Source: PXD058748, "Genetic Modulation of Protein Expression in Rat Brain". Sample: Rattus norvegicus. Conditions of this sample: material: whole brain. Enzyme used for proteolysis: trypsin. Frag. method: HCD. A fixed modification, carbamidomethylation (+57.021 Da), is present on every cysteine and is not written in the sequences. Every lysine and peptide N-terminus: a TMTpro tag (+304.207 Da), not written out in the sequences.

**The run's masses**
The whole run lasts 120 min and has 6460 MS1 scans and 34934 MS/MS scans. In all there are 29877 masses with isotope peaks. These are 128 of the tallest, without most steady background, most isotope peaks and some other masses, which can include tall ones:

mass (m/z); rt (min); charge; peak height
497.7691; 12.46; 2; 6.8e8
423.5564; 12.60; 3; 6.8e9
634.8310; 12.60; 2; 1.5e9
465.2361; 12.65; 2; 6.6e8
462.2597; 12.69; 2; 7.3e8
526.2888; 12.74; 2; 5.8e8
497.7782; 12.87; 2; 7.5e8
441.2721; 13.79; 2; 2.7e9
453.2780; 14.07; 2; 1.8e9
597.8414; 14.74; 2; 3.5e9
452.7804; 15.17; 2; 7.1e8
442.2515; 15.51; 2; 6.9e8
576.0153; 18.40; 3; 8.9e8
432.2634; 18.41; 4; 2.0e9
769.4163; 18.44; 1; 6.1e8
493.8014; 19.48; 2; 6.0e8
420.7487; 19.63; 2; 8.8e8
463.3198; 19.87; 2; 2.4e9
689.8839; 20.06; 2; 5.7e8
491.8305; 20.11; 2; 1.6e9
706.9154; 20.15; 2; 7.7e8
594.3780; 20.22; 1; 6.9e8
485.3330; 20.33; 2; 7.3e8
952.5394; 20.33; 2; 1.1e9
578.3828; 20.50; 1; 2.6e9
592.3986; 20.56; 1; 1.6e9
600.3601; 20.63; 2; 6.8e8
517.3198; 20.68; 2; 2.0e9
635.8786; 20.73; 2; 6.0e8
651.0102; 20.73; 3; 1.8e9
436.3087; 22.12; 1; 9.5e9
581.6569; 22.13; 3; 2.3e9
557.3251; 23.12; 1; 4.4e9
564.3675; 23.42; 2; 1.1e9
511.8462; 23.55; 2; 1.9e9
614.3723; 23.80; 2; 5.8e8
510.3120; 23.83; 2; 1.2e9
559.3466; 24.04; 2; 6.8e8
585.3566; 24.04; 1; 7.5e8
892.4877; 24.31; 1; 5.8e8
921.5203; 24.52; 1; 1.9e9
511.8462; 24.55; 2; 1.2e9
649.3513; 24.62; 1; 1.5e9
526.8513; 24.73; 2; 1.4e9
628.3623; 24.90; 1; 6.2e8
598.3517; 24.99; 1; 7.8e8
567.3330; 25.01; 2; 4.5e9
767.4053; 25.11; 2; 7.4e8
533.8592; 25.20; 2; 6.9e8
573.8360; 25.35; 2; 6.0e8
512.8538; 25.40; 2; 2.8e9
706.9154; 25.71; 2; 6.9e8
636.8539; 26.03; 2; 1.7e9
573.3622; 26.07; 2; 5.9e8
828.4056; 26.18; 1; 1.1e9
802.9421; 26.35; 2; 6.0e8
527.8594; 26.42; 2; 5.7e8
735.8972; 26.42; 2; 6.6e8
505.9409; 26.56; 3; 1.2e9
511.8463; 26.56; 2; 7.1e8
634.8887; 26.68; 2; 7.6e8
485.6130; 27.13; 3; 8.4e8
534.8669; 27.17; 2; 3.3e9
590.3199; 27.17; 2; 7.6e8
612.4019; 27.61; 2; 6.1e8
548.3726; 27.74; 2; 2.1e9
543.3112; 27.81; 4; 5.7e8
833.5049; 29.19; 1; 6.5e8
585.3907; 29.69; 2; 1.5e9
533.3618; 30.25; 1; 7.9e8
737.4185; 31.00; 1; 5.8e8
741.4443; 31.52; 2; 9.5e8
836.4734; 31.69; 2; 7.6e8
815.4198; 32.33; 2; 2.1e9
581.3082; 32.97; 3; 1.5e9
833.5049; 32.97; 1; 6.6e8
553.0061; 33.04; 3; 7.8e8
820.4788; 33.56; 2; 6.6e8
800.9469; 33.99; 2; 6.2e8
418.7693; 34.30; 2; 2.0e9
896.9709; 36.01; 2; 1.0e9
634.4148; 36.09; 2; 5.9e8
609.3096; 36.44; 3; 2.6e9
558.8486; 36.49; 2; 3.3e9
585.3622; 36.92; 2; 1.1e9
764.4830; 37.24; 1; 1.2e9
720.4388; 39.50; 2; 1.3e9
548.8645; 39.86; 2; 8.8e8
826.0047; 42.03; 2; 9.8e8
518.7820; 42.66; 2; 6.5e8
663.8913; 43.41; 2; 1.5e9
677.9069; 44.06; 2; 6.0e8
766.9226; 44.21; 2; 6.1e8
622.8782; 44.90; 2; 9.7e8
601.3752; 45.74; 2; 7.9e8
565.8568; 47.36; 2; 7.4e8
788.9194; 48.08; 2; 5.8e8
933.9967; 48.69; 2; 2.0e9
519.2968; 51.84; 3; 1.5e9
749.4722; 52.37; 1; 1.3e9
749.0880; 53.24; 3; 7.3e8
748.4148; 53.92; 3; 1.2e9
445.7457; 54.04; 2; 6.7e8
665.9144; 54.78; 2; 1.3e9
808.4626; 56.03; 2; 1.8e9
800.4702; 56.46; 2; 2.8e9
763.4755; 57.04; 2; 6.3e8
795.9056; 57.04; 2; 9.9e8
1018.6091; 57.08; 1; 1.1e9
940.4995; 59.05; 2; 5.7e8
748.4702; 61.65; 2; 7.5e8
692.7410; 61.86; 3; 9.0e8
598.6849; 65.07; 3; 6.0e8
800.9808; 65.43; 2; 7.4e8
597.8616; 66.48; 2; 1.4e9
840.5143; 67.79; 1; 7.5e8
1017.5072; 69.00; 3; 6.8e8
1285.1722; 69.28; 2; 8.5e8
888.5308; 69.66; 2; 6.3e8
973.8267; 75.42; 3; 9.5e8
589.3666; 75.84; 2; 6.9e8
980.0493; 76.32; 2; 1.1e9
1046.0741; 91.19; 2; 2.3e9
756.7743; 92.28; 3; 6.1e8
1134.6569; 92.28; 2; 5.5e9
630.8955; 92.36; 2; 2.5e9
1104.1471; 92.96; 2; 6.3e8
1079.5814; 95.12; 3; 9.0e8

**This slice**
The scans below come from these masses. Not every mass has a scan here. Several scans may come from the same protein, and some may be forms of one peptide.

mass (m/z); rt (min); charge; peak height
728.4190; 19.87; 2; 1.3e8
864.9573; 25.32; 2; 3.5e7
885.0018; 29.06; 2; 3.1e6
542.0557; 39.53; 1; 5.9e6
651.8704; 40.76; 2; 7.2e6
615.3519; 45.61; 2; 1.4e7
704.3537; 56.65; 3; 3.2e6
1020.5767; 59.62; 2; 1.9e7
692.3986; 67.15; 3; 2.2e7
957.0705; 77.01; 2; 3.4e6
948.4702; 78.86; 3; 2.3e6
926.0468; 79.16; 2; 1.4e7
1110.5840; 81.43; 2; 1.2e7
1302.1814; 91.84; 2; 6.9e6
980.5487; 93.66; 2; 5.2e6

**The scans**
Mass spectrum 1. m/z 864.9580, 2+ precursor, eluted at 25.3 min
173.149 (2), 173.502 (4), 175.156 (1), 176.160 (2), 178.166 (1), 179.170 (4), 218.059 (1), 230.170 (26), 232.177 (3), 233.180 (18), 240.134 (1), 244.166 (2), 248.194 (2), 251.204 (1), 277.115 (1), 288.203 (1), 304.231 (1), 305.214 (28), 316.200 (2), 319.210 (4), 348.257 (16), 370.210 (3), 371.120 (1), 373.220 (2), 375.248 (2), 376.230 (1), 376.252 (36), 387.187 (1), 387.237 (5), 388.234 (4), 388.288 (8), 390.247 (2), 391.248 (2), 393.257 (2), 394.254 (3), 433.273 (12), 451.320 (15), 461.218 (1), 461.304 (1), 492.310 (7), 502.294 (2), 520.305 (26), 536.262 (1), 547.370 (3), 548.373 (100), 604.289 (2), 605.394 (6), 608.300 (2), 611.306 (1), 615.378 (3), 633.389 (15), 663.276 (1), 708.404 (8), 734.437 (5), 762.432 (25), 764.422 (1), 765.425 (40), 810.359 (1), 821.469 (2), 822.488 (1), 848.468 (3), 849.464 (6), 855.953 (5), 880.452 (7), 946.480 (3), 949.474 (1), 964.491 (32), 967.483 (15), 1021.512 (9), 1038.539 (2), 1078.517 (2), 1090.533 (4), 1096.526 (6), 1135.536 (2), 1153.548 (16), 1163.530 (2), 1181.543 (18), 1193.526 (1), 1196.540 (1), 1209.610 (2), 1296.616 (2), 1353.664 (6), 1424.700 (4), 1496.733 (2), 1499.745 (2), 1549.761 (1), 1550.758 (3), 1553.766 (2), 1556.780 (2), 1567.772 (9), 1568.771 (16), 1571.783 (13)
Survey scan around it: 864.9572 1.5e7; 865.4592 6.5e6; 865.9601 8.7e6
Peak identities: y1 +K at 451.32 | y2 +P at 548.37 | y3 +C at 708.40 | y4 +G at 765.43 | y5 +D at 880.45 | y6 +S at 967.48 | y7 +E at 1096.53 | y8 +L at 1209.61 | y10 +GS at 1353.66 | b1 +A at 376.25 | b2 +G at 433.27 | b3 +S at 520.31 | b4 +L at 633.39 | b5 +E at 762.43 | b6 +S at 849.46 | b7 +D at 964.49 | b8 +G at 1021.51 | b9 +C at 1181.54 | y6-H2O at 949.47 | y7-H2O at 1078.52 | b3-H2O at 502.29 | b4-H2O at 615.38 | b7-H2O at 946.48 | b9-H2O at 1163.53 | a1 at 348.26 | a3 at 492.31 | a4 at 605.39 | a5 at 734.44 | a6 at 821.47 | a9 at 1153.55 | precursor-H2O(2+) at 855.95 | int GC at 218.06 | int GSLE at 387.19 | tag ion at 305.21
Interpretation: AGSLESDGCPK
Posterior probability: 99%
From: Methyl-CpG-binding protein 2 (Mecp2, Q00566)

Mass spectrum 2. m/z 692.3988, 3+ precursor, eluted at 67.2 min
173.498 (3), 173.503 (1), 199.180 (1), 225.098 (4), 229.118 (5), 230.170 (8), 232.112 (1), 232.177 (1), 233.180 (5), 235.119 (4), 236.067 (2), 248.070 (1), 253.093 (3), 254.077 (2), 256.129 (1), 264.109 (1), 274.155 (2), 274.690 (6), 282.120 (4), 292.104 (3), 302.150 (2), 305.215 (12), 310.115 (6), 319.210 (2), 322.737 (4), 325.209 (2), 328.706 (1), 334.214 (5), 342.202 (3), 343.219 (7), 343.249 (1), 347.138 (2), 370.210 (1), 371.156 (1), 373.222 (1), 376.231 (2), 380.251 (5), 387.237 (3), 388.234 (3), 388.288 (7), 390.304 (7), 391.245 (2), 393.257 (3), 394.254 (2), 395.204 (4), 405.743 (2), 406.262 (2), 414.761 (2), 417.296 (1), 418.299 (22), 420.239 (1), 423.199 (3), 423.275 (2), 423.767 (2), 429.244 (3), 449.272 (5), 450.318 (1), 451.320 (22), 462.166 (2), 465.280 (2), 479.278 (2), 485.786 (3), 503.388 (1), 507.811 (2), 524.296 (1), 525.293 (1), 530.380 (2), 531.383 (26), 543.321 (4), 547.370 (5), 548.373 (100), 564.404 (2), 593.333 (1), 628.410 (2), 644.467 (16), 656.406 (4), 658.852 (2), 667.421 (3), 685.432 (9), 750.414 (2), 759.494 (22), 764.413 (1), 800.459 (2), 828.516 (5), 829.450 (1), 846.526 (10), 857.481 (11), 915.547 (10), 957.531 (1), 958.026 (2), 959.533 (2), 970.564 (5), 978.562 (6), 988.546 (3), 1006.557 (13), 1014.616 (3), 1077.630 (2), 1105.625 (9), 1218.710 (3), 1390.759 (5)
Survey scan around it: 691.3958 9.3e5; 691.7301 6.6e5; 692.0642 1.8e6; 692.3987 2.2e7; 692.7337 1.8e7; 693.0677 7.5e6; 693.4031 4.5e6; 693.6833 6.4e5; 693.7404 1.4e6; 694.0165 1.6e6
Peak identities: y1 +K at 451.32 | y2 +P at 548.37 | y2(2+) at 274.69 | y3 +H at 685.43 | y3(2+) at 343.22 | y4 +D at 800.46 | y5 +G at 857.48 | y5(2+) at 429.24 | y6 +I at 970.56 | y6(2+) at 485.79 | y9(2+) +SCV at 658.85 | y12(2+) +LLD at 829.45 | b1 +L at 418.30 | b2 +L at 531.38 | b3 +L at 644.47 | b4 +D at 759.49 | b5 +S at 846.53 | b6 +C at 1006.56 | b7 +V at 1105.63 | b8 +I at 1218.71 | b10 +GD at 1390.76 | b11(2+) +H at 764.41 | y3-H2O at 667.42 | y5-H2O(2+) at 420.24 | b5-H2O at 828.52 | b6-H2O at 988.55 | a1 at 390.30 | a2 at 503.39 | a6 at 978.56 | a7 at 1077.63 | int DH-CO at 225.10 | int LD at 229.12 | int HP at 235.12 | int SC at 248.07 | int DH at 253.09 | int GDH at 310.12 | int LLD at 342.20 | int SCV at 347.14 | int IGDH at 423.20 | int DSCV at 462.17 | tag ion at 305.22
Interpretation: LLLDSCVIGDHPK
Posterior probability: 99%
From: Sodium- and chloride-dependent glycine transporter 2 (Slc6a5, P58295)

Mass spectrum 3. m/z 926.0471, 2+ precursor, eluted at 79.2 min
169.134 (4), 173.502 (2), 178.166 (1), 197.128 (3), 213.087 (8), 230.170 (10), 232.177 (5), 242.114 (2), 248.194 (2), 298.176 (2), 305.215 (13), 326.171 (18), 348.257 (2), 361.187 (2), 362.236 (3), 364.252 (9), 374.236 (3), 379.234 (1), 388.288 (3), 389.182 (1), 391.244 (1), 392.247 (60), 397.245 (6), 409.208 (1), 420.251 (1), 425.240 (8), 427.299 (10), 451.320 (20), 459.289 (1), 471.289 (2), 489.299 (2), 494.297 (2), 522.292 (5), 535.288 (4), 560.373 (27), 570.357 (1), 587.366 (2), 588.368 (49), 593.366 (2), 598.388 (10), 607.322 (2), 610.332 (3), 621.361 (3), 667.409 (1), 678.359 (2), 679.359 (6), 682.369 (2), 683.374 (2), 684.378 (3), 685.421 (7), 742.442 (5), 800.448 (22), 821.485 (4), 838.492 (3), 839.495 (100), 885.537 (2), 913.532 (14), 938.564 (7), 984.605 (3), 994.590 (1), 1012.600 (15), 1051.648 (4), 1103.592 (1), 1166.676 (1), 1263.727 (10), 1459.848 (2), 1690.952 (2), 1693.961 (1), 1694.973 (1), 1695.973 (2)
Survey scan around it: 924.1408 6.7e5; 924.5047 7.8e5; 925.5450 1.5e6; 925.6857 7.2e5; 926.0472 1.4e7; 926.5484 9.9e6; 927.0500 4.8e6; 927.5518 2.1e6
Peak identities: y1 +K at 451.32 | y2 +F at 598.39 | y4 +GS at 742.44 | y5 +P at 839.50 | y6 +V at 938.56 | y7 +L at 1051.65 | y9 +PD at 1263.73 | y11 +PV at 1459.85 | b1 +S at 392.25 | b2 +P at 489.30 | b3 +V at 588.37 | b4 +P at 685.42 | b5 +D at 800.45 | b6 +L at 913.53 | b7 +V at 1012.60 | b9 +PG at 1166.68 | y5-H2O at 821.49 | b2-H2O at 471.29 | b3-H2O at 570.36 | b4-H2O at 667.41 | b7-H2O at 994.59 | a1 at 364.25 | a3 at 560.37 | a6 at 885.54 | a7 at 984.61 | int PV-CO at 169.13 | int PV at 197.13 | int PD at 213.09 | int PGS at 242.11 | int PDL at 326.17 | int PGSF at 389.18 | int PVPD at 409.21 | int VPDL at 425.24 | int PVPDL at 522.29 | int PVPDLV at 621.36 | tag ion at 305.22
Interpretation: SPVPDLVPGSFK
Posterior probability: 99%
From: Fibrinogen alpha chain (Fga, P06399)

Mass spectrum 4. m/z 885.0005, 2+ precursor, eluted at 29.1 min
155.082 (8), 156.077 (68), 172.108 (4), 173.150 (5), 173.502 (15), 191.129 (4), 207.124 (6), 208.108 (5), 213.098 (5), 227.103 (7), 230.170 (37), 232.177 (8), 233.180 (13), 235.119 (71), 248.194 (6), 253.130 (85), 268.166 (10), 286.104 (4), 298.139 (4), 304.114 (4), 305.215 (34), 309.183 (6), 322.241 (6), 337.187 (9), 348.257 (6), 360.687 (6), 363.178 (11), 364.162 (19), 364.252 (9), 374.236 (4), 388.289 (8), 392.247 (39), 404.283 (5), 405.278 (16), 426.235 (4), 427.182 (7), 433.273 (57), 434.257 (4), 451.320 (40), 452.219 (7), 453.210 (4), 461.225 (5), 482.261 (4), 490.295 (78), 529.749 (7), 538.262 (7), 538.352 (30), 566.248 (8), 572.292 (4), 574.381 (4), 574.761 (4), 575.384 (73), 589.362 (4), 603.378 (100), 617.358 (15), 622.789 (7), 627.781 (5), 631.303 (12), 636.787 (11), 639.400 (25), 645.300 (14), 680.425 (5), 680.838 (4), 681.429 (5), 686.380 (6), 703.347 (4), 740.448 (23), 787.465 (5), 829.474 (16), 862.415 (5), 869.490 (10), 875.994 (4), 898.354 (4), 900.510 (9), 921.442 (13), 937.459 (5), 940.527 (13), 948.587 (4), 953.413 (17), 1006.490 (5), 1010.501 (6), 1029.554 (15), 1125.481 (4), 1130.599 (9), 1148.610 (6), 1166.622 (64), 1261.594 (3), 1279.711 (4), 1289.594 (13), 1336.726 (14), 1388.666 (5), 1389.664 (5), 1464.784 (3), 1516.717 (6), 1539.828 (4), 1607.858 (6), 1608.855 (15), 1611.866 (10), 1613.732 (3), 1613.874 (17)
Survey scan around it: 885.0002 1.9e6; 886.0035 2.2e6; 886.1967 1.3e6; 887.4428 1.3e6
Peak identities: y1 +K at 451.32 | y2 +S at 538.35 | y3 +T at 639.40 | y4 +T at 740.45 | y5 +E at 869.49 | y6 +A at 940.53 | y8 +PE at 1166.62 | y9 +L at 1279.71 | y10 +G at 1336.73 | b1 +Q at 433.27 | b2 +G at 490.30 | b3 +L at 603.38 | b5 +PE at 829.47 | b6 +A at 900.51 | b7 +E at 1029.55 | b8 +T at 1130.60 | y8-H2O at 1148.61 | a1 at 405.28 | a3 at 575.38 | precursor-H2O(2+) at 875.99 | int PE at 227.10 | int GLP at 268.17 | int PEA at 298.14 | int PEAE at 427.18 | tag ion at 305.22
Interpretation: QGLPEAETTSK
Posterior probability: 99%
From: APC regulator of WNT signaling pathway 2 (Apc2, A0ABK0LAD0)

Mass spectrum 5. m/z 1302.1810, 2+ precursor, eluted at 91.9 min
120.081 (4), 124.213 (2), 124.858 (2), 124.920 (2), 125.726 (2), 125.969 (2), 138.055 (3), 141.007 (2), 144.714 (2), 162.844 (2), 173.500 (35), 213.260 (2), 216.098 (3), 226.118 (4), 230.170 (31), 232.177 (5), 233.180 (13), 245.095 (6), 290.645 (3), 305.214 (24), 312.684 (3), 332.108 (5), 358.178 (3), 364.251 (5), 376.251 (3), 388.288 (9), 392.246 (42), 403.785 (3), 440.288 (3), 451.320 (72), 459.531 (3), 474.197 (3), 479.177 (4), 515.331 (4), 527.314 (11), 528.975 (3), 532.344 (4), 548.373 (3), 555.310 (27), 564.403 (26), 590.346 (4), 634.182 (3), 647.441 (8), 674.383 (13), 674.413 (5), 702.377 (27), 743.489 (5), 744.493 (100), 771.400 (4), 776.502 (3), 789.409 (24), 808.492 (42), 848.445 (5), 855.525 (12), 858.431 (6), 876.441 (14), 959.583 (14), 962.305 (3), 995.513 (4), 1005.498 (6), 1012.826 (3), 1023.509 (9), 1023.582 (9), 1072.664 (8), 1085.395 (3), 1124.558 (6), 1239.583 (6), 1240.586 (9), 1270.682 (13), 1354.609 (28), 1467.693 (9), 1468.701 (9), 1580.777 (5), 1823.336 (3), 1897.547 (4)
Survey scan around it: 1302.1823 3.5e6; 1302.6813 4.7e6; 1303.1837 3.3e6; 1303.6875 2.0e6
Peak identities: y1 +K at 451.32 | y2 +L at 564.40 | y4 +PM[Oxidation] at 808.49 | y6 +SQ at 1023.58 | b1 +S at 392.25 | b2 +Y at 555.31 | b3 +F at 702.38 | b4 +S at 789.41 | b5 +S at 876.44 | b6 +F at 1023.51 | b7 +T at 1124.56 | b8 +D at 1239.58 | b9 +D at 1354.61 | b10 +I at 1467.69 | b11 +I at 1580.78 | y3-CH4SO at 647.44 | y4-CH4SO at 744.49 | y6-CH4SO at 959.58 | y7-CH4SO at 1072.66 | b4-H2O at 771.40 | b5-H2O at 858.43 | b6-H2O at 1005.50 | a1 at 364.25 | a2 at 527.31 | a3 at 674.38 | a5 at 848.45 | a6 at 995.51 | int SQ at 216.10 | int QP at 226.12 | int PM[Oxidation] at 245.10 | int TDD at 332.11 | int PM[Oxidation]L at 358.18 | int FTDD at 479.18 | Imm-F at 120.08 | tag ion at 305.21 | b8+i at 1240.59 | b10+i at 1468.70
Interpretation: SYFSSFTDDIISQPM[Oxidation]LK
Posterior probability: 99%
From: Mitochondrial import receptor subunit TOM70 (Tomm70, Q75Q39)

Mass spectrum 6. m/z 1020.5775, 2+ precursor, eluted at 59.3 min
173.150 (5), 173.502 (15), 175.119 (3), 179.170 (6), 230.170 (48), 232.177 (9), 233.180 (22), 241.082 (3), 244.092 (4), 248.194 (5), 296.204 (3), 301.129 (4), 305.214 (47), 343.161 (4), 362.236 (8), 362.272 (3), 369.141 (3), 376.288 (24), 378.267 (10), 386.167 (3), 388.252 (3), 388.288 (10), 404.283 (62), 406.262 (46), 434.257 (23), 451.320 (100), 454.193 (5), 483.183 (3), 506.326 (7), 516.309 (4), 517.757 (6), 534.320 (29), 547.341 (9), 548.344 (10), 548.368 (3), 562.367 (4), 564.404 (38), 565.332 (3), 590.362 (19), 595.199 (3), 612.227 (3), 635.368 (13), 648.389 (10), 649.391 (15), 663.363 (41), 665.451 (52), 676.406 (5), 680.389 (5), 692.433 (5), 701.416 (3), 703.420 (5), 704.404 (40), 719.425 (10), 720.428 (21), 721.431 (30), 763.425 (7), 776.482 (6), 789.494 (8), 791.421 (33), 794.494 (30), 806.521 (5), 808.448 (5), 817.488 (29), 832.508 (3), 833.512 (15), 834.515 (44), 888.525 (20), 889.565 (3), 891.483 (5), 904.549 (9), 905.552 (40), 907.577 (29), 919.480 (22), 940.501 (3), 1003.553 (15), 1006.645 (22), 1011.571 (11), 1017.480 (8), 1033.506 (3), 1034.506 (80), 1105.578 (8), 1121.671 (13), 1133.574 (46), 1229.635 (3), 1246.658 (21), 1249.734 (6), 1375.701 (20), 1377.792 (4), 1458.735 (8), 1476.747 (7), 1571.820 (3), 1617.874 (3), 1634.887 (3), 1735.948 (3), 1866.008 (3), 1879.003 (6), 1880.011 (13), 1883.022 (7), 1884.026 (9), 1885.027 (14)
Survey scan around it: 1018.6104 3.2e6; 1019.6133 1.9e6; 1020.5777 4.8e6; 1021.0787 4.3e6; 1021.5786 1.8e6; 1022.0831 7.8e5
Peak identities: y1 +K at 451.32 | y2 +L at 564.40 | y3 +T at 665.45 | y4 +E at 794.49 | y5 +L at 907.58 | y6 +V at 1006.65 | y7 +D at 1121.67 | y8 +Q at 1249.73 | y9 +Q at 1377.79 | y11 +QE at 1634.89 | b1 +T at 406.26 | b2 +Q at 534.32 | b3 +E at 663.36 | b4 +Q at 791.42 | b5 +Q at 919.48 | b6 +D at 1034.51 | b7 +V at 1133.57 | b8 +L at 1246.66 | b9 +E at 1375.70 | b10 +T at 1476.75 | y4-H2O at 776.48 | y5-H2O at 889.57 | y9-H2O(2+) at 680.39 | y11-NH3 at 1617.87 | b2-H2O at 516.31 | b6-NH3 at 1017.48 | b8-NH3 at 1229.64 | b10-H2O at 1458.74 | b11-H2O at 1571.82 | a1 at 378.27 | a2 at 506.33 | a3 at 635.37 | a4 at 763.43 | a5 at 891.48 | a7 at 1105.58 | precursor-H2O(2+) at 1011.57 | int QD at 244.09 | int QDV at 343.16 | int QEQ at 386.17 | tag ion at 305.21
Interpretation: TQEQQDVLETLK
Posterior probability: 99%
From: Huntingtin interacting protein 1 (Hip1, A0ABK0LGQ7)

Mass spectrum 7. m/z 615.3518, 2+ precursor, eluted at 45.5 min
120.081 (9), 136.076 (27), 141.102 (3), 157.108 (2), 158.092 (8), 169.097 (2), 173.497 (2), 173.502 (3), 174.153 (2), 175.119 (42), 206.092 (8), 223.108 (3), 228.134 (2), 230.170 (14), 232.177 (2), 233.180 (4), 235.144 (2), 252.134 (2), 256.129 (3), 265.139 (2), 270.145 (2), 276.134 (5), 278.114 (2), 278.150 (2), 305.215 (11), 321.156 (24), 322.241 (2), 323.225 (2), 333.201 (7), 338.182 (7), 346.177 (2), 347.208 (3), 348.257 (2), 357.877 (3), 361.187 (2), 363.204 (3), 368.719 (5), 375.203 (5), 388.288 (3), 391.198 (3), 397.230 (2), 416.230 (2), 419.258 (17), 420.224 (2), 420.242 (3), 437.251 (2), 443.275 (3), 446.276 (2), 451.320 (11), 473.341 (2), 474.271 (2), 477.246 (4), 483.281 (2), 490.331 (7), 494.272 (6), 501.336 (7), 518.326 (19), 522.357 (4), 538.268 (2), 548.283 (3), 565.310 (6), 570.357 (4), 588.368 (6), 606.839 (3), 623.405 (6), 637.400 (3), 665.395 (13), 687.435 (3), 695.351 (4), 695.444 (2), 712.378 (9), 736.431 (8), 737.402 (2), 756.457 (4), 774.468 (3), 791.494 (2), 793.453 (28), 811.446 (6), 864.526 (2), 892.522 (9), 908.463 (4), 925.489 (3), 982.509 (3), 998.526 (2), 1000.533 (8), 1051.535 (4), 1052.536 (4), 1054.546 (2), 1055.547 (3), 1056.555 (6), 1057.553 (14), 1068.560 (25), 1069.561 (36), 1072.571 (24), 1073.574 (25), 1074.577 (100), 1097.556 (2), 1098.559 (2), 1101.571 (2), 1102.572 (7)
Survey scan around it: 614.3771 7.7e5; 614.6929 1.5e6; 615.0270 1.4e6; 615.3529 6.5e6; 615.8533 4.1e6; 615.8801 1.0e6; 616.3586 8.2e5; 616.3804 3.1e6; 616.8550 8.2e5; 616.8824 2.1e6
Peak identities: y1 +R at 175.12 | y2 +Y at 338.18 | y3 +V at 437.25 | y4 +G at 494.27 | y5 +A at 565.31 | y6 +F at 712.38 | y7 +V at 811.45 | b1 +N at 419.26 | b2 +V at 518.33 | b3 +F at 665.40 | b4 +A at 736.43 | b5 +G at 793.45 | b6 +V at 892.52 | y1-H2O at 157.11 | y1-NH3 at 158.09 | y2-NH3 at 321.16 | y3-NH3 at 420.22 | y4-NH3 at 477.25 | y5-NH3 at 548.28 | y6-NH3 at 695.35 | a2 at 490.33 | a3 at 637.40 | a6 at 864.53 | precursor-NH3(2+) at 606.84 | int AGV at 228.13 | int FAG at 276.13 | int VFAG at 375.20 | int AGVY at 391.20 | Imm-F at 120.08 | Imm-Y at 136.08 | tag ion at 305.22
Interpretation: NVFAGVYR
Posterior probability: 99%
From: Plasma membrane calcium-transporting ATPase 4 (Atp2b4, Q64542)

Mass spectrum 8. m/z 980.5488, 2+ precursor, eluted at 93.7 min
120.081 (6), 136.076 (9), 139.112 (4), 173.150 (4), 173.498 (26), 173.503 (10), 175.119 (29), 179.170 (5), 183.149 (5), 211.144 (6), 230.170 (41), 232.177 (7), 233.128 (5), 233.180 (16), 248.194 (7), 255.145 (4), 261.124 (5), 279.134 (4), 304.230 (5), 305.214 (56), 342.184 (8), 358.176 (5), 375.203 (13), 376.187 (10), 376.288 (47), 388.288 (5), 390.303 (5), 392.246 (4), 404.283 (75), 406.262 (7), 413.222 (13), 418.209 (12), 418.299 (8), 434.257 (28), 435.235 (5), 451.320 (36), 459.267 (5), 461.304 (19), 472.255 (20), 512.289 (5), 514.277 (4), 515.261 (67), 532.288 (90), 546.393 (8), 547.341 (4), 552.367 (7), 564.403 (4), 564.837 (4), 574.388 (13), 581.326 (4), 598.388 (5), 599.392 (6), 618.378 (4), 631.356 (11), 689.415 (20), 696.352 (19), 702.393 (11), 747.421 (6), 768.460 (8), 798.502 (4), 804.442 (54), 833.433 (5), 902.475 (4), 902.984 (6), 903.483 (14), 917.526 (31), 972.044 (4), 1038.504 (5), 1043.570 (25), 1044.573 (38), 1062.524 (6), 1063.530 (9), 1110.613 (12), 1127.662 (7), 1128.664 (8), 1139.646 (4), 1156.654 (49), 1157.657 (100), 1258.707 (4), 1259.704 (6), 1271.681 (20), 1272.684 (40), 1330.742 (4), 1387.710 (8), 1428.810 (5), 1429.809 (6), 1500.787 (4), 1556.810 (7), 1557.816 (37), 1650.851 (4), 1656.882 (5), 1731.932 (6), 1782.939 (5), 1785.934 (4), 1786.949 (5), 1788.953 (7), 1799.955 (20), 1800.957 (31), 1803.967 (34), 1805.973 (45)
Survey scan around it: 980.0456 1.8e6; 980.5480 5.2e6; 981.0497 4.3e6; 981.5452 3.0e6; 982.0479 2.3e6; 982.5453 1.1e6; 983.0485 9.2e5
Peak identities: y1 +R at 175.12 | y3 +PY at 435.24 | y4 +P at 532.29 | y5 +V at 631.36 | y6 +A at 702.39 | y7 +M at 833.43 | y9 +PL at 1043.57 | y10 +L at 1156.65 | y11 +D at 1271.68 | y14 +GLD at 1556.81 | b1 +V at 404.28 | b2 +G at 461.30 | b3 +L at 574.39 | b4 +D at 689.42 | b5 +D at 804.44 | b6 +L at 917.53 | b8 +PL at 1127.66 | b9 +M at 1258.71 | b11 +AV at 1428.81 | y3-NH3 at 418.21 | y4-H2O at 514.28 | y4-NH3 at 515.26 | a1 at 376.29 | a3 at 546.39 | precursor-NH3(2+) at 972.04 | int LP-CO at 183.15 | int LP at 211.14 | int PY-CO at 233.13 | int PY at 261.12 | int PLM at 342.18 | int PPY at 358.18 | int PLMA at 413.22 | int PLMAV at 512.29 | Imm-Y at 136.08 | tag ion at 305.21 | b8+i at 1128.66 | b9+i at 1259.70 | b11+i at 1429.81
Interpretation: VGLDDLPLMAVPPYR
Posterior probability: 99%
From: Tetratricopeptide repeat protein 7B (Ttc7b, A0A8I6A7F1)
Probably co-isolated: ELAEAEDVSIFK, 2+, precursor 980.05. Ions: y1 at 451.32 | b2 at 547.34 | y2 at 598.39 | b3 at 618.38 | b4 at 747.42 | y4 at 798.50 | b7 at 1062.52

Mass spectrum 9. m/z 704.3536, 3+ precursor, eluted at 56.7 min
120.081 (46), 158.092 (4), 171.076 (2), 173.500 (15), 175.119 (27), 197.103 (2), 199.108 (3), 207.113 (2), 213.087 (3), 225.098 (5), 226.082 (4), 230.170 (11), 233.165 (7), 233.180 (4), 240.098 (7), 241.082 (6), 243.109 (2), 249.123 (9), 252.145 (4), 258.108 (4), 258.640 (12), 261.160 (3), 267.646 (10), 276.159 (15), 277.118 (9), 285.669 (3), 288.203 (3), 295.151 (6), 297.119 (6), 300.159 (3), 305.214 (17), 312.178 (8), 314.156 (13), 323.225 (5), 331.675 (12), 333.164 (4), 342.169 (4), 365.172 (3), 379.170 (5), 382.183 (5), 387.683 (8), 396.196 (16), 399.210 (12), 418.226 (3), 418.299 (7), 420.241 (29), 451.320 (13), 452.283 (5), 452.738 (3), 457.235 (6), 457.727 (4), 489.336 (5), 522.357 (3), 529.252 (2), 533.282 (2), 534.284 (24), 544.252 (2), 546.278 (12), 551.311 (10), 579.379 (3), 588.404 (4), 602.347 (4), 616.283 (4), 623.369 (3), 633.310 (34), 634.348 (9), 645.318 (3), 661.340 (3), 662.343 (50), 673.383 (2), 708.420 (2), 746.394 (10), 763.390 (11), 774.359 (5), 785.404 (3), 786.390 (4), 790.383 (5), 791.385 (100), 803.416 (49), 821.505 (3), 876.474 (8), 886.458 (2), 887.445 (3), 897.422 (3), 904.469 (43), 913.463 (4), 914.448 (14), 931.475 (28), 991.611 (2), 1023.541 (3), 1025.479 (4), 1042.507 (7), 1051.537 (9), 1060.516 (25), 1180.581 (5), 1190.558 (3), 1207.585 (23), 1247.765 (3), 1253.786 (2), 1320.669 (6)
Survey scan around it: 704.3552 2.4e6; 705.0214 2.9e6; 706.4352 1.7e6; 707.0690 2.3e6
Peak identities: y1 +R at 175.12 | y2 +H at 312.18 | y3 +S at 399.21 | y4 +F at 546.28 | y5 +S at 633.31 | y6 +L at 746.39 | y7 +G at 803.42 | y8 +Q at 931.48 | y9 +E at 1060.52 | y10 +F at 1207.59 | y11 +L at 1320.67 | b1 +D at 420.24 | b2 +N at 534.28 | b3 +Q at 662.34 | b4 +E at 791.39 | b5 +L at 904.47 | b6 +F at 1051.54 | b7 +E at 1180.58 | y1-NH3 at 158.09 | y2-NH3 at 295.15 | y3-NH3 at 382.18 | y4-NH3 at 529.25 | y5-NH3 at 616.28 | y7-H2O at 785.40 | y7-NH3 at 786.39 | y8-H2O at 913.46 | y8-NH3 at 914.45 | y8-H2O(2+) at 457.24 | y8-NH3(2+) at 457.73 | y9-H2O at 1042.51 | y10-NH3 at 1190.56 | b3-NH3 at 645.32 | b4-NH3 at 774.36 | b5-H2O at 886.46 | b5-NH3 at 887.45 | a3 at 634.35 | a4 at 763.39 | a5 at 876.47 | a6 at 1023.54 | int SH-CO at 197.10 | int SH at 225.10 | int LF-CO at 233.17 | int QE-H2O at 240.10 | int NQ at 243.11 | int FE-CO at 249.12 | int QE at 258.11 | int LF at 261.16 | int FE at 277.12 | Imm-F at 120.08 | tag ion at 305.21
Interpretation: DNQELFEQGLSFSHR
Posterior probability: 99%
From: Large ribosomal subunit protein mL44 (Mrpl44, A6JW80)

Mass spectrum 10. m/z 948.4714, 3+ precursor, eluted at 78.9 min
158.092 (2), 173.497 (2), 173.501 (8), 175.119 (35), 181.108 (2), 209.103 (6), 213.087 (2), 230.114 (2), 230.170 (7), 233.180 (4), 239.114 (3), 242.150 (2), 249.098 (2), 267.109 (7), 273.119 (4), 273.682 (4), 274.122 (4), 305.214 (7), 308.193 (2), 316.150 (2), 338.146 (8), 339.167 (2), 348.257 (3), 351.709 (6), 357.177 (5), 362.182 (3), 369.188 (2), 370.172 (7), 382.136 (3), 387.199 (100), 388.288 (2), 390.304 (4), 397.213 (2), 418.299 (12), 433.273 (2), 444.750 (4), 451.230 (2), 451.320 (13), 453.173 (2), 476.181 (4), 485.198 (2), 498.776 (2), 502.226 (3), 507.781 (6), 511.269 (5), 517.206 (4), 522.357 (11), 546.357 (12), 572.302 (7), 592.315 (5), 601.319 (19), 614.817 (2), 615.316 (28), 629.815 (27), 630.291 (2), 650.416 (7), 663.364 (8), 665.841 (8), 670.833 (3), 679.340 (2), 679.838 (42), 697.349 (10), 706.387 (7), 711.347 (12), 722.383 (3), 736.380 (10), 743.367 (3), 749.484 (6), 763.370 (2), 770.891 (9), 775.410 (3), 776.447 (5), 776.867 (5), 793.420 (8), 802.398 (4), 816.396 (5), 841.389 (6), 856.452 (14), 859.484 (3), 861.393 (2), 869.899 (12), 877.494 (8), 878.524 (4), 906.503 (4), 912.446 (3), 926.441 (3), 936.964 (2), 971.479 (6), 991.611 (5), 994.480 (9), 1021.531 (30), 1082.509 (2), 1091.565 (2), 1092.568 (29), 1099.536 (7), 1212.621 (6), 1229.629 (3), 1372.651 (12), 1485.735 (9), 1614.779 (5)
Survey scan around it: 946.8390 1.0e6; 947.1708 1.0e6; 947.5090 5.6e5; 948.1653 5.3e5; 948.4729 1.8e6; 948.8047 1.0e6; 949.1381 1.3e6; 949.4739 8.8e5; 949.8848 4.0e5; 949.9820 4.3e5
Peak identities: y1 +R at 175.12 | y3 +PD at 387.20 | y4 +D at 502.23 | y6 +QL at 743.37 | y7 +I at 856.45 | y8 +D at 971.48 | y9 +Q at 1099.54 | y10 +L at 1212.62 | y11 +C at 1372.65 | y12 +I at 1485.74 | y13 +E at 1614.78 | b1 +L at 418.30 | b2 +Q at 546.36 | b3 +C at 706.39 | b4 +S at 793.42 | b5 +L at 906.50 | b6 +D at 1021.53 | b7 +A at 1092.57 | b8 +H at 1229.63 | b9(2+) +E at 679.84 | b10(2+) +I at 736.38 | b11(2+) +C at 816.40 | b13(2+) +LQ at 936.96 | b14(2+) +D at 994.48 | y1-NH3 at 158.09 | y2-NH3 at 273.12 | y3-H2O at 369.19 | y3-NH3 at 370.17 | y4-NH3 at 485.20 | y9-NH3 at 1082.51 | b4-H2O at 775.41 | b9-H2O(2+) at 670.83 | a1 at 390.30 | int AH-CO at 181.11 | int AH at 209.10 | int DP at 213.09 | int HE-CO at 239.11 | int LQ at 242.15 | int HE-H2O at 249.10 | int HE at 267.11 | int IC at 274.12 | int SLD at 316.15 | int AHE at 338.15 | int LQD at 357.18 | int AHEI at 451.23 | int DAHE at 453.17 | int CSLD at 476.18 | int CLQD at 517.21 | tag ion at 305.21
Interpretation: LQCSLDAHEICLQDIQLDPDR
Posterior probability: 99%
From: GA binding protein transcription factor subunit alpha (Gabpa, D4ACQ9)
Probably co-isolated: GATELTHEDYMEGILEVQAK, 3+, precursor 948.17. Ions: b2 at 433.27 | y1 at 451.32 | y2 at 522.36 | y3 at 650.42 | b4 at 663.36 | y4 at 749.48 | b5 at 776.45 | b6 at 877.49 | y5 at 878.52 | y6 at 991.61

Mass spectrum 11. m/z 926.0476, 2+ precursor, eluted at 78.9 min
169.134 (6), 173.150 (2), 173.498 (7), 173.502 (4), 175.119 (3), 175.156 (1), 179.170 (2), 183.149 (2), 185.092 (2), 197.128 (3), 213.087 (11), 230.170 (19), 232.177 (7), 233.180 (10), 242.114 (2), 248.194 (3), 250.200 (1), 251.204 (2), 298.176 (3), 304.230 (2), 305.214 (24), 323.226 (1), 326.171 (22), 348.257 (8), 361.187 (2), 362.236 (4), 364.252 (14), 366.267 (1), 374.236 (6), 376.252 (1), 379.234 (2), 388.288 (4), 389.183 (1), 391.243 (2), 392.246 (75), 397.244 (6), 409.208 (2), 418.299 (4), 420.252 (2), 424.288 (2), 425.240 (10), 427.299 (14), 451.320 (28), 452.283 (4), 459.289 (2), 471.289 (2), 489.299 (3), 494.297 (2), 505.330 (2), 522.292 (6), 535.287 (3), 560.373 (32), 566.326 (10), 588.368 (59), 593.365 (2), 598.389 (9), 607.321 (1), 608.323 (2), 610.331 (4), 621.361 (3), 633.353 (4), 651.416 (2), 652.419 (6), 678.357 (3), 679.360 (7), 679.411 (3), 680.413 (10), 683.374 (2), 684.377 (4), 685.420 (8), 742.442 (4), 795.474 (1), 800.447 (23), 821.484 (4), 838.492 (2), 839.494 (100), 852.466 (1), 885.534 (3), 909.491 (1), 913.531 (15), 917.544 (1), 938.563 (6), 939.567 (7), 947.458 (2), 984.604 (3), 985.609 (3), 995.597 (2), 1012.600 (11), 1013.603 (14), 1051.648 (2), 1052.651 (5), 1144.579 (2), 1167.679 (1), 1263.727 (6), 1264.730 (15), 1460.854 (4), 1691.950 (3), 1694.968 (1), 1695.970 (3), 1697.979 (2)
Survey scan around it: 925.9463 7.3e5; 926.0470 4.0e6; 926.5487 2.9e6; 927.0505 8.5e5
The same precursor as scan 3 and at about the same time. The peaks in common include scan 3's b7, y1, y2, y4, y5, y6, y7 and y9.
Peak identities: y1 +K at 451.32 | y2 +F at 598.39 | y4 +GS at 742.44 | y5 +P at 839.49 | y6 +V at 938.56 | y7 +L at 1051.65 | y9 +PD at 1263.73 | b1 +S at 392.25 | b2 +P at 489.30 | b3 +V at 588.37 | b4 +P at 685.42 | b5 +D at 800.45 | b6 +L at 913.53 | b7 +V at 1012.60 | y5-H2O at 821.48 | b2-H2O at 471.29 | a1 at 364.25 | a3 at 560.37 | a6 at 885.53 | a7 at 984.60 | int PV-CO at 169.13 | int PD-CO at 185.09 | int PV at 197.13 | int PD at 213.09 | int PGS at 242.11 | int PDL at 326.17 | int PGSF at 389.18 | int PVPD at 409.21 | int VPDL at 425.24 | int PVPDL at 522.29 | int PVPDLV at 621.36 | tag ion at 305.21 | a7+i at 985.61 | b7+i at 1013.60
Interpretation: SPVPDLVPGSFK
Posterior probability: 99%
From: Fibrinogen alpha chain (Fga, P06399)

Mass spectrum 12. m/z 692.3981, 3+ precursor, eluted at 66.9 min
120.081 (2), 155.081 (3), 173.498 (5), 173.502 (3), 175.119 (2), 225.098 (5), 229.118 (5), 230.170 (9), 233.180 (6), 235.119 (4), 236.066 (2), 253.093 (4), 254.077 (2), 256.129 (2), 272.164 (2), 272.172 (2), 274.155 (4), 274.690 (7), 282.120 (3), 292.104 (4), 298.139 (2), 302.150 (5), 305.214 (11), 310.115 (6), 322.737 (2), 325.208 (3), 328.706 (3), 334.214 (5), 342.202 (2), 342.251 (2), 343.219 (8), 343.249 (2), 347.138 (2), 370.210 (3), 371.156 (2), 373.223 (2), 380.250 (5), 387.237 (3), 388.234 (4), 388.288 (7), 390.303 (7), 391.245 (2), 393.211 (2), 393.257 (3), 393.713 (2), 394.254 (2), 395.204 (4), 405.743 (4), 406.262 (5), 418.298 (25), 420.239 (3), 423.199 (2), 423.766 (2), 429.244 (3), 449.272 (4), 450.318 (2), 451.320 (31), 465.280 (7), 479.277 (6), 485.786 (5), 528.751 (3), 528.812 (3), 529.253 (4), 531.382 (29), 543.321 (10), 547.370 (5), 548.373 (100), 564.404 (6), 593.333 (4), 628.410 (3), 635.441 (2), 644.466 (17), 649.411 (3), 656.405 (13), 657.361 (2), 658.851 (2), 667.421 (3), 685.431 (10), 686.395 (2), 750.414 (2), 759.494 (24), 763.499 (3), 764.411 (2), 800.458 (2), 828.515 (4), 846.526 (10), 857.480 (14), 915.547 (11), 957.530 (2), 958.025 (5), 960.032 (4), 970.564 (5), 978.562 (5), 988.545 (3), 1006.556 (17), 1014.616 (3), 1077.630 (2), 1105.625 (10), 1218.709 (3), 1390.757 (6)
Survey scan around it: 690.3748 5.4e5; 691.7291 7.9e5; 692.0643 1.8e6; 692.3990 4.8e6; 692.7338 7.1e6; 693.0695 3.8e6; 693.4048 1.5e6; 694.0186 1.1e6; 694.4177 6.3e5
The same precursor as scan 2 and at about the same time. Recurring here: that scan's y3, y3(2+), y4, y5, y5(2+), y6, y6(2+) and y9(2+).
Peak identities: y1 +K at 451.32 | y2 +P at 548.37 | y2(2+) at 274.69 | y3 +H at 685.43 | y3(2+) at 343.22 | y4 +D at 800.46 | y5 +G at 857.48 | y5(2+) at 429.24 | y6 +I at 970.56 | y6(2+) at 485.79 | y9(2+) +SCV at 658.85 | b1 +L at 418.30 | b2 +L at 531.38 | b3 +L at 644.47 | b4 +D at 759.49 | b5 +S at 846.53 | b6 +C at 1006.56 | b7 +V at 1105.63 | b8 +I at 1218.71 | b10 +GD at 1390.76 | b11(2+) +H at 764.41 | y3-H2O at 667.42 | y5-H2O(2+) at 420.24 | b5-H2O at 828.52 | b6-H2O at 988.55 | a1 at 390.30 | a6 at 978.56 | a7 at 1077.63 | precursor-H2O(3+) at 686.40 | int DH-CO at 225.10 | int LD at 229.12 | int HP at 235.12 | int DH at 253.09 | int GDH at 310.12 | int LLD at 342.20 | int SCV at 347.14 | int IGDH at 423.20 | tag ion at 305.21
Interpretation: LLLDSCVIGDHPK
Posterior probability: 99%
From: Sodium- and chloride-dependent glycine transporter 2 (Slc6a5, P58295)

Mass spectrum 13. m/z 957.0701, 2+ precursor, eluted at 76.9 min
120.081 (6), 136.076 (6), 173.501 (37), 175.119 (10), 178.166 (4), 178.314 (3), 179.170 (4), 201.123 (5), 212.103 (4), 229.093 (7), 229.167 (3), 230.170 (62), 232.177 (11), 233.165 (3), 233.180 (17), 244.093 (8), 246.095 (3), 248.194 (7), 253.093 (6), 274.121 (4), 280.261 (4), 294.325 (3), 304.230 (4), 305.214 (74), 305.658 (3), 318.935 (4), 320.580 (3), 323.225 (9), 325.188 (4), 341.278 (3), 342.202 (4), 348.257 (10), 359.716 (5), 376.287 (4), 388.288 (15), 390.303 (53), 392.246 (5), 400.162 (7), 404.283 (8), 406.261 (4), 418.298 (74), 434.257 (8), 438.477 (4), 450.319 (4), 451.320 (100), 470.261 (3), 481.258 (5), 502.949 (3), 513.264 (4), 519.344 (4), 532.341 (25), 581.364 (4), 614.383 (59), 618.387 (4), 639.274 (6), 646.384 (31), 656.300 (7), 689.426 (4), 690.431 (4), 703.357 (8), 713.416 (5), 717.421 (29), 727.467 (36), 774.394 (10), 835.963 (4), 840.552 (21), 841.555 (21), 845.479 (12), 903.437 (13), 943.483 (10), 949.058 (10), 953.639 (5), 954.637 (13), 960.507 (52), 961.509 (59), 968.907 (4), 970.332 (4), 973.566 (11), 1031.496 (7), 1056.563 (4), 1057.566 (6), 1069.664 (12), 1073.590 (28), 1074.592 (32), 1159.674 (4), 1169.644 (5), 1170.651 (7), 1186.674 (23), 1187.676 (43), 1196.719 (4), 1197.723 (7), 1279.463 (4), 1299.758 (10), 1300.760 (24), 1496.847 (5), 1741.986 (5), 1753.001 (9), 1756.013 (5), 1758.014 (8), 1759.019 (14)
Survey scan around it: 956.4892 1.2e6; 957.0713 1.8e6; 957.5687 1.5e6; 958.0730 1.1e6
Peak identities: y1 +K at 451.32 | y2 +Y at 614.38 | y3 +L at 727.47 | y4 +L at 840.55 | y5 +I at 953.64 | y7 +QD at 1196.72 | b1 +I at 418.30 | b2 +N at 532.34 | b3 +N at 646.38 | b4 +A at 717.42 | b5 +Q at 845.48 | b6 +D at 960.51 | b7 +I at 1073.59 | b8 +L at 1186.67 | b9 +L at 1299.76 | b6-NH3 at 943.48 | b7-NH3 at 1056.56 | b8-NH3 at 1169.64 | a1 at 390.30 | a3 at 618.39 | a4 at 689.43 | int NN at 229.09 | int QD at 244.09 | int DIL at 342.20 | int QDIL at 470.26 | Imm-Y at 136.08 | tag ion at 305.21 | y4+i at 841.56 | b6+i at 961.51 | b7+i at 1074.59 | b8-NH3+i at 1170.65
Interpretation: INNAQDILLYK
Posterior probability: 99%
From: TLC domain-containing protein 1 (Tlcd1, Q5U2T1)

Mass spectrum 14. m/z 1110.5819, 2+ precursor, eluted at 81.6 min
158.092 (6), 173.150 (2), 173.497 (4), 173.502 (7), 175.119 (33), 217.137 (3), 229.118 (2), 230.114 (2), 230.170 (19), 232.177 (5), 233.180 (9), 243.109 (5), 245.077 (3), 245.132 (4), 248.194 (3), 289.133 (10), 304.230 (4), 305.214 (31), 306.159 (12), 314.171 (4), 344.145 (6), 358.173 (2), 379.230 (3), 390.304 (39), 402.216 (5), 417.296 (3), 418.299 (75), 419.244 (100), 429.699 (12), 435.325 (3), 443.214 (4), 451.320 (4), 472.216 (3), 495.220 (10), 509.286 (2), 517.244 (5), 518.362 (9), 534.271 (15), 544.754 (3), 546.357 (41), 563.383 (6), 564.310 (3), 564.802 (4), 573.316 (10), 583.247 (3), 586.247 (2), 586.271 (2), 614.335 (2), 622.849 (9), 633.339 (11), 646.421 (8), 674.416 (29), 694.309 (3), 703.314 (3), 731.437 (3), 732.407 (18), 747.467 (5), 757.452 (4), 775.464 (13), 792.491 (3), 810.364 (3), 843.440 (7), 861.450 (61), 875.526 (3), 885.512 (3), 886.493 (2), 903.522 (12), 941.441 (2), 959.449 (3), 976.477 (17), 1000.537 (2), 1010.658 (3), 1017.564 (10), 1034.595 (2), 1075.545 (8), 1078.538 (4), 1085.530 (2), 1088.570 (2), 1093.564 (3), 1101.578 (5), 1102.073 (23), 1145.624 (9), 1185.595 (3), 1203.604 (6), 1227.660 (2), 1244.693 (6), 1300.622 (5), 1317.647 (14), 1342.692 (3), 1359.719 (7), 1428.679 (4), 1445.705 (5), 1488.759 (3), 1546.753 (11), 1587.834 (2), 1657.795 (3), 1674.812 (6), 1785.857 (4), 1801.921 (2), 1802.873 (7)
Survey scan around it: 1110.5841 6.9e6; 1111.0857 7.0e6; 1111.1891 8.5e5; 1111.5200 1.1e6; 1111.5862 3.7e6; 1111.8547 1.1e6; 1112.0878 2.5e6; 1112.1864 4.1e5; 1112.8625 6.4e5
Peak identities: y1 +R at 175.12 | y2 +M at 306.16 | y3 +I at 419.24 | y4 +D at 534.27 | y5 +V at 633.34 | y6 +V at 732.41 | y7 +E at 861.45 | y8 +D at 976.48 | y9 +V at 1075.55 | y10 +Q at 1203.60 | y11 +N at 1317.65 | y12 +Q at 1445.71 | y13 +T at 1546.75 | y14 +Q at 1674.81 | y15 +Q at 1802.87 | b1 +L at 418.30 | b2 +Q at 546.36 | b3 +Q at 674.42 | b4 +T at 775.46 | b5 +Q at 903.52 | b6 +N at 1017.56 | b7 +Q at 1145.62 | b8 +V at 1244.69 | b9 +D at 1359.72 | b10 +E at 1488.76 | b11 +V at 1587.83 | b13 +VD at 1801.92 | y1-NH3 at 158.09 | y2-NH3 at 289.13 | y3-NH3 at 402.22 | y4-NH3 at 517.24 | y7-H2O at 843.44 | y8-NH3 at 959.45 | y10-H2O at 1185.60 | y11-NH3 at 1300.62 | y12-NH3 at 1428.68 | y14-NH3 at 1657.80 | y15-NH3 at 1785.86 | b4-H2O at 757.45 | b5-H2O at 885.51 | b5-NH3 at 886.49 | b6-NH3 at 1000.54 | b8-NH3 at 1227.66 | b9-NH3 at 1342.69 | a1 at 390.30 | a2 at 518.36 | a3 at 646.42 | a4 at 747.47 | a5 at 875.53 | precursor-H2O(2+) at 1101.58 | precursor-NH3(2+) at 1102.07 | int IM-CO at 217.14 | int EV at 229.12 | int QT at 230.11 | int QN at 243.11 | int DE at 245.08 | int IM at 245.13 | int VVD at 314.17 | int VDE at 344.15 | int QQT at 358.17 | int VDEV at 443.21 | int QTQN at 472.22 | tag ion at 305.21
Interpretation: LQQTQNQVDEVVDIMR
Posterior probability: 99%
From: Vesicle-associated membrane protein 3 (Vamp3, P63025)

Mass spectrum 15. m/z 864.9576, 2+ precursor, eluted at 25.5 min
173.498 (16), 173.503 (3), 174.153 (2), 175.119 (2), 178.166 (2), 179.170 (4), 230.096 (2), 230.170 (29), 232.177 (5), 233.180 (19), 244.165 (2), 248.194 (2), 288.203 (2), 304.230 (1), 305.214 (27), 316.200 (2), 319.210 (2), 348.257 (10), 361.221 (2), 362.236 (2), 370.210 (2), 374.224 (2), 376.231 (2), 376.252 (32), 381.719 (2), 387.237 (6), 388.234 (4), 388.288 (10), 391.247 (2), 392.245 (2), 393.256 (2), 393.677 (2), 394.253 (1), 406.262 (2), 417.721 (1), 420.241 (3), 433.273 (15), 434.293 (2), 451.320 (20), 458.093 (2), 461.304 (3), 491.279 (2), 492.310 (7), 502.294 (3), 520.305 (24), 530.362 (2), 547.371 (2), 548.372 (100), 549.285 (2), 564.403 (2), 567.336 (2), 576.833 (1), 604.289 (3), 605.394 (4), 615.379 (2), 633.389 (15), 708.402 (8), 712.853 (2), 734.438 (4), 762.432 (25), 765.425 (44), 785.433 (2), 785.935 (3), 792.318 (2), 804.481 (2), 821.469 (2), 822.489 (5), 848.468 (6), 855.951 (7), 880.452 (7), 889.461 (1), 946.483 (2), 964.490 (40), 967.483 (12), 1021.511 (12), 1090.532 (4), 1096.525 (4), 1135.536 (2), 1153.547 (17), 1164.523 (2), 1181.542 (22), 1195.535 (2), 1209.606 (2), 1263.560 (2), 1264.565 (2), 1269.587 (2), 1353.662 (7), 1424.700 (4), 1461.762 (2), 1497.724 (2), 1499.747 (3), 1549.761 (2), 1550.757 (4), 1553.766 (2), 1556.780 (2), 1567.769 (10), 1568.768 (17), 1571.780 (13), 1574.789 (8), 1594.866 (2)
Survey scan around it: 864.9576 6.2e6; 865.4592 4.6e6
Same precursor as scan 1 and at about the same time. Shared peaks include that scan's y2, y3, y4, y5, y6, y7, y8 and y10.
Peak identities: y1 +K at 451.32 | y2 +P at 548.37 | y3 +C at 708.40 | y4 +G at 765.43 | y5 +D at 880.45 | y6 +S at 967.48 | y7 +E at 1096.53 | y8 +L at 1209.61 | y10 +GS at 1353.66 | b1 +A at 376.25 | b2 +G at 433.27 | b3 +S at 520.31 | b4 +L at 633.39 | b5 +E at 762.43 | b7 +SD at 964.49 | b8 +G at 1021.51 | b9 +C at 1181.54 | y1-NH3 at 434.29 | y2-H2O at 530.36 | b3-H2O at 502.29 | b4-H2O at 615.38 | b7-H2O at 946.48 | a1 at 348.26 | a3 at 492.31 | a4 at 605.39 | a5 at 734.44 | a9 at 1153.55 | precursor-H2O(2+) at 855.95 | tag ion at 305.21
Interpretation: AGSLESDGCPK
Posterior probability: 99%
From: Methyl-CpG-binding protein 2 (Mecp2, Q00566)

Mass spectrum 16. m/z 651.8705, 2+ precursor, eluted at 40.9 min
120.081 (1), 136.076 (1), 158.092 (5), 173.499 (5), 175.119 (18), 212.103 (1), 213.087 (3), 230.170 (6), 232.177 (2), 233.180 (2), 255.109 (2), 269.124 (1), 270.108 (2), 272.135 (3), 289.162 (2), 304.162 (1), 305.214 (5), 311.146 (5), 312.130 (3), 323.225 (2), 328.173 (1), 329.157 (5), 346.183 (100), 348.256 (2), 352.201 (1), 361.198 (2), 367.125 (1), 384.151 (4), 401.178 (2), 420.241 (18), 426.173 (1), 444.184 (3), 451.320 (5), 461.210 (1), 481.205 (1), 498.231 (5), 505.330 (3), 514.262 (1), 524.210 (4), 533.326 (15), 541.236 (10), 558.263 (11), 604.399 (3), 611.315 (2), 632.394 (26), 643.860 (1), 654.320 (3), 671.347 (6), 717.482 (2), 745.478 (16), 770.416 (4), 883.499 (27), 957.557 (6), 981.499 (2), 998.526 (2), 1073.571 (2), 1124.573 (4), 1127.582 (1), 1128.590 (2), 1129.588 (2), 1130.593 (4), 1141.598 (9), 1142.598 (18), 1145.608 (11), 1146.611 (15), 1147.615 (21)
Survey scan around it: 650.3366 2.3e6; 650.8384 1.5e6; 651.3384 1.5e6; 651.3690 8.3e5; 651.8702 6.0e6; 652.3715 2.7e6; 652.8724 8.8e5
Peak identities: y1 +R at 175.12 | y2 +N at 289.16 | y3 +G at 346.18 | y4 +D at 461.21 | y5 +P at 558.26 | y6 +L at 671.35 | y7 +V at 770.42 | y8 +L at 883.50 | b1 +D at 420.24 | b2 +L at 533.33 | b3 +V at 632.39 | b4 +L at 745.48 | b6 +PD at 957.56 | y1-NH3 at 158.09 | y2-NH3 at 272.14 | y3-H2O at 328.17 | y3-NH3 at 329.16 | y4-NH3 at 444.18 | y5-NH3 at 541.24 | y6-NH3 at 654.32 | a2 at 505.33 | a3 at 604.40 | a4 at 717.48 | int PD at 213.09 | int PDG at 270.11 | int PDGN at 384.15 | tag ion at 305.21
Interpretation: DLVLPDGNR
Posterior probability: 99%
From: RNA-binding protein 5 (Rbm5, B2GV05)

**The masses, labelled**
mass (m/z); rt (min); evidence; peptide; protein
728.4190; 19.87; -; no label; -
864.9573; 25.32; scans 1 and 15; AGSLESDGCPK; Mecp2
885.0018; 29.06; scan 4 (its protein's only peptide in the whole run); QGLPEAETTSK; Apc2 (rests on one peptide)
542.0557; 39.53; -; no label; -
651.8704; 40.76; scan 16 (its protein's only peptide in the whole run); DLVLPDGNR; Rbm5 (rests on one peptide)
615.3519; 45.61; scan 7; NVFAGVYR; Atp2b4
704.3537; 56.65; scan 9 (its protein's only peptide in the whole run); DNQELFEQGLSFSHR; Mrpl44 (rests on one peptide)
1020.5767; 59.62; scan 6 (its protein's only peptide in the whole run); TQEQQDVLETLK; Hip1 (rests on one peptide)
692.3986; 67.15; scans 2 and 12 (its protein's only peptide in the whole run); LLLDSCVIGDHPK; Slc6a5 (rests on one peptide)
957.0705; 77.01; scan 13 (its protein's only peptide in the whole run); INNAQDILLYK; Tlcd1 (rests on one peptide)
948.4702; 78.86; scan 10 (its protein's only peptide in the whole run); LQCSLDAHEICLQDIQLDPDR; Gabpa (rests on one peptide)
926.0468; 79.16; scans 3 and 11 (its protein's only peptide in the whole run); SPVPDLVPGSFK; Fga (rests on one peptide)
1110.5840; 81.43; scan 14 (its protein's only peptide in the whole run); LQQTQNQVDEVVDIMR; Vamp3 (rests on one peptide)
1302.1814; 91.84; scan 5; SYFSSFTDDIISQPM[Oxidation]LK; Tomm70
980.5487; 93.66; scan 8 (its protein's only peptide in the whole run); VGLDDLPLMAVPPYR; Ttc7b (rests on one peptide)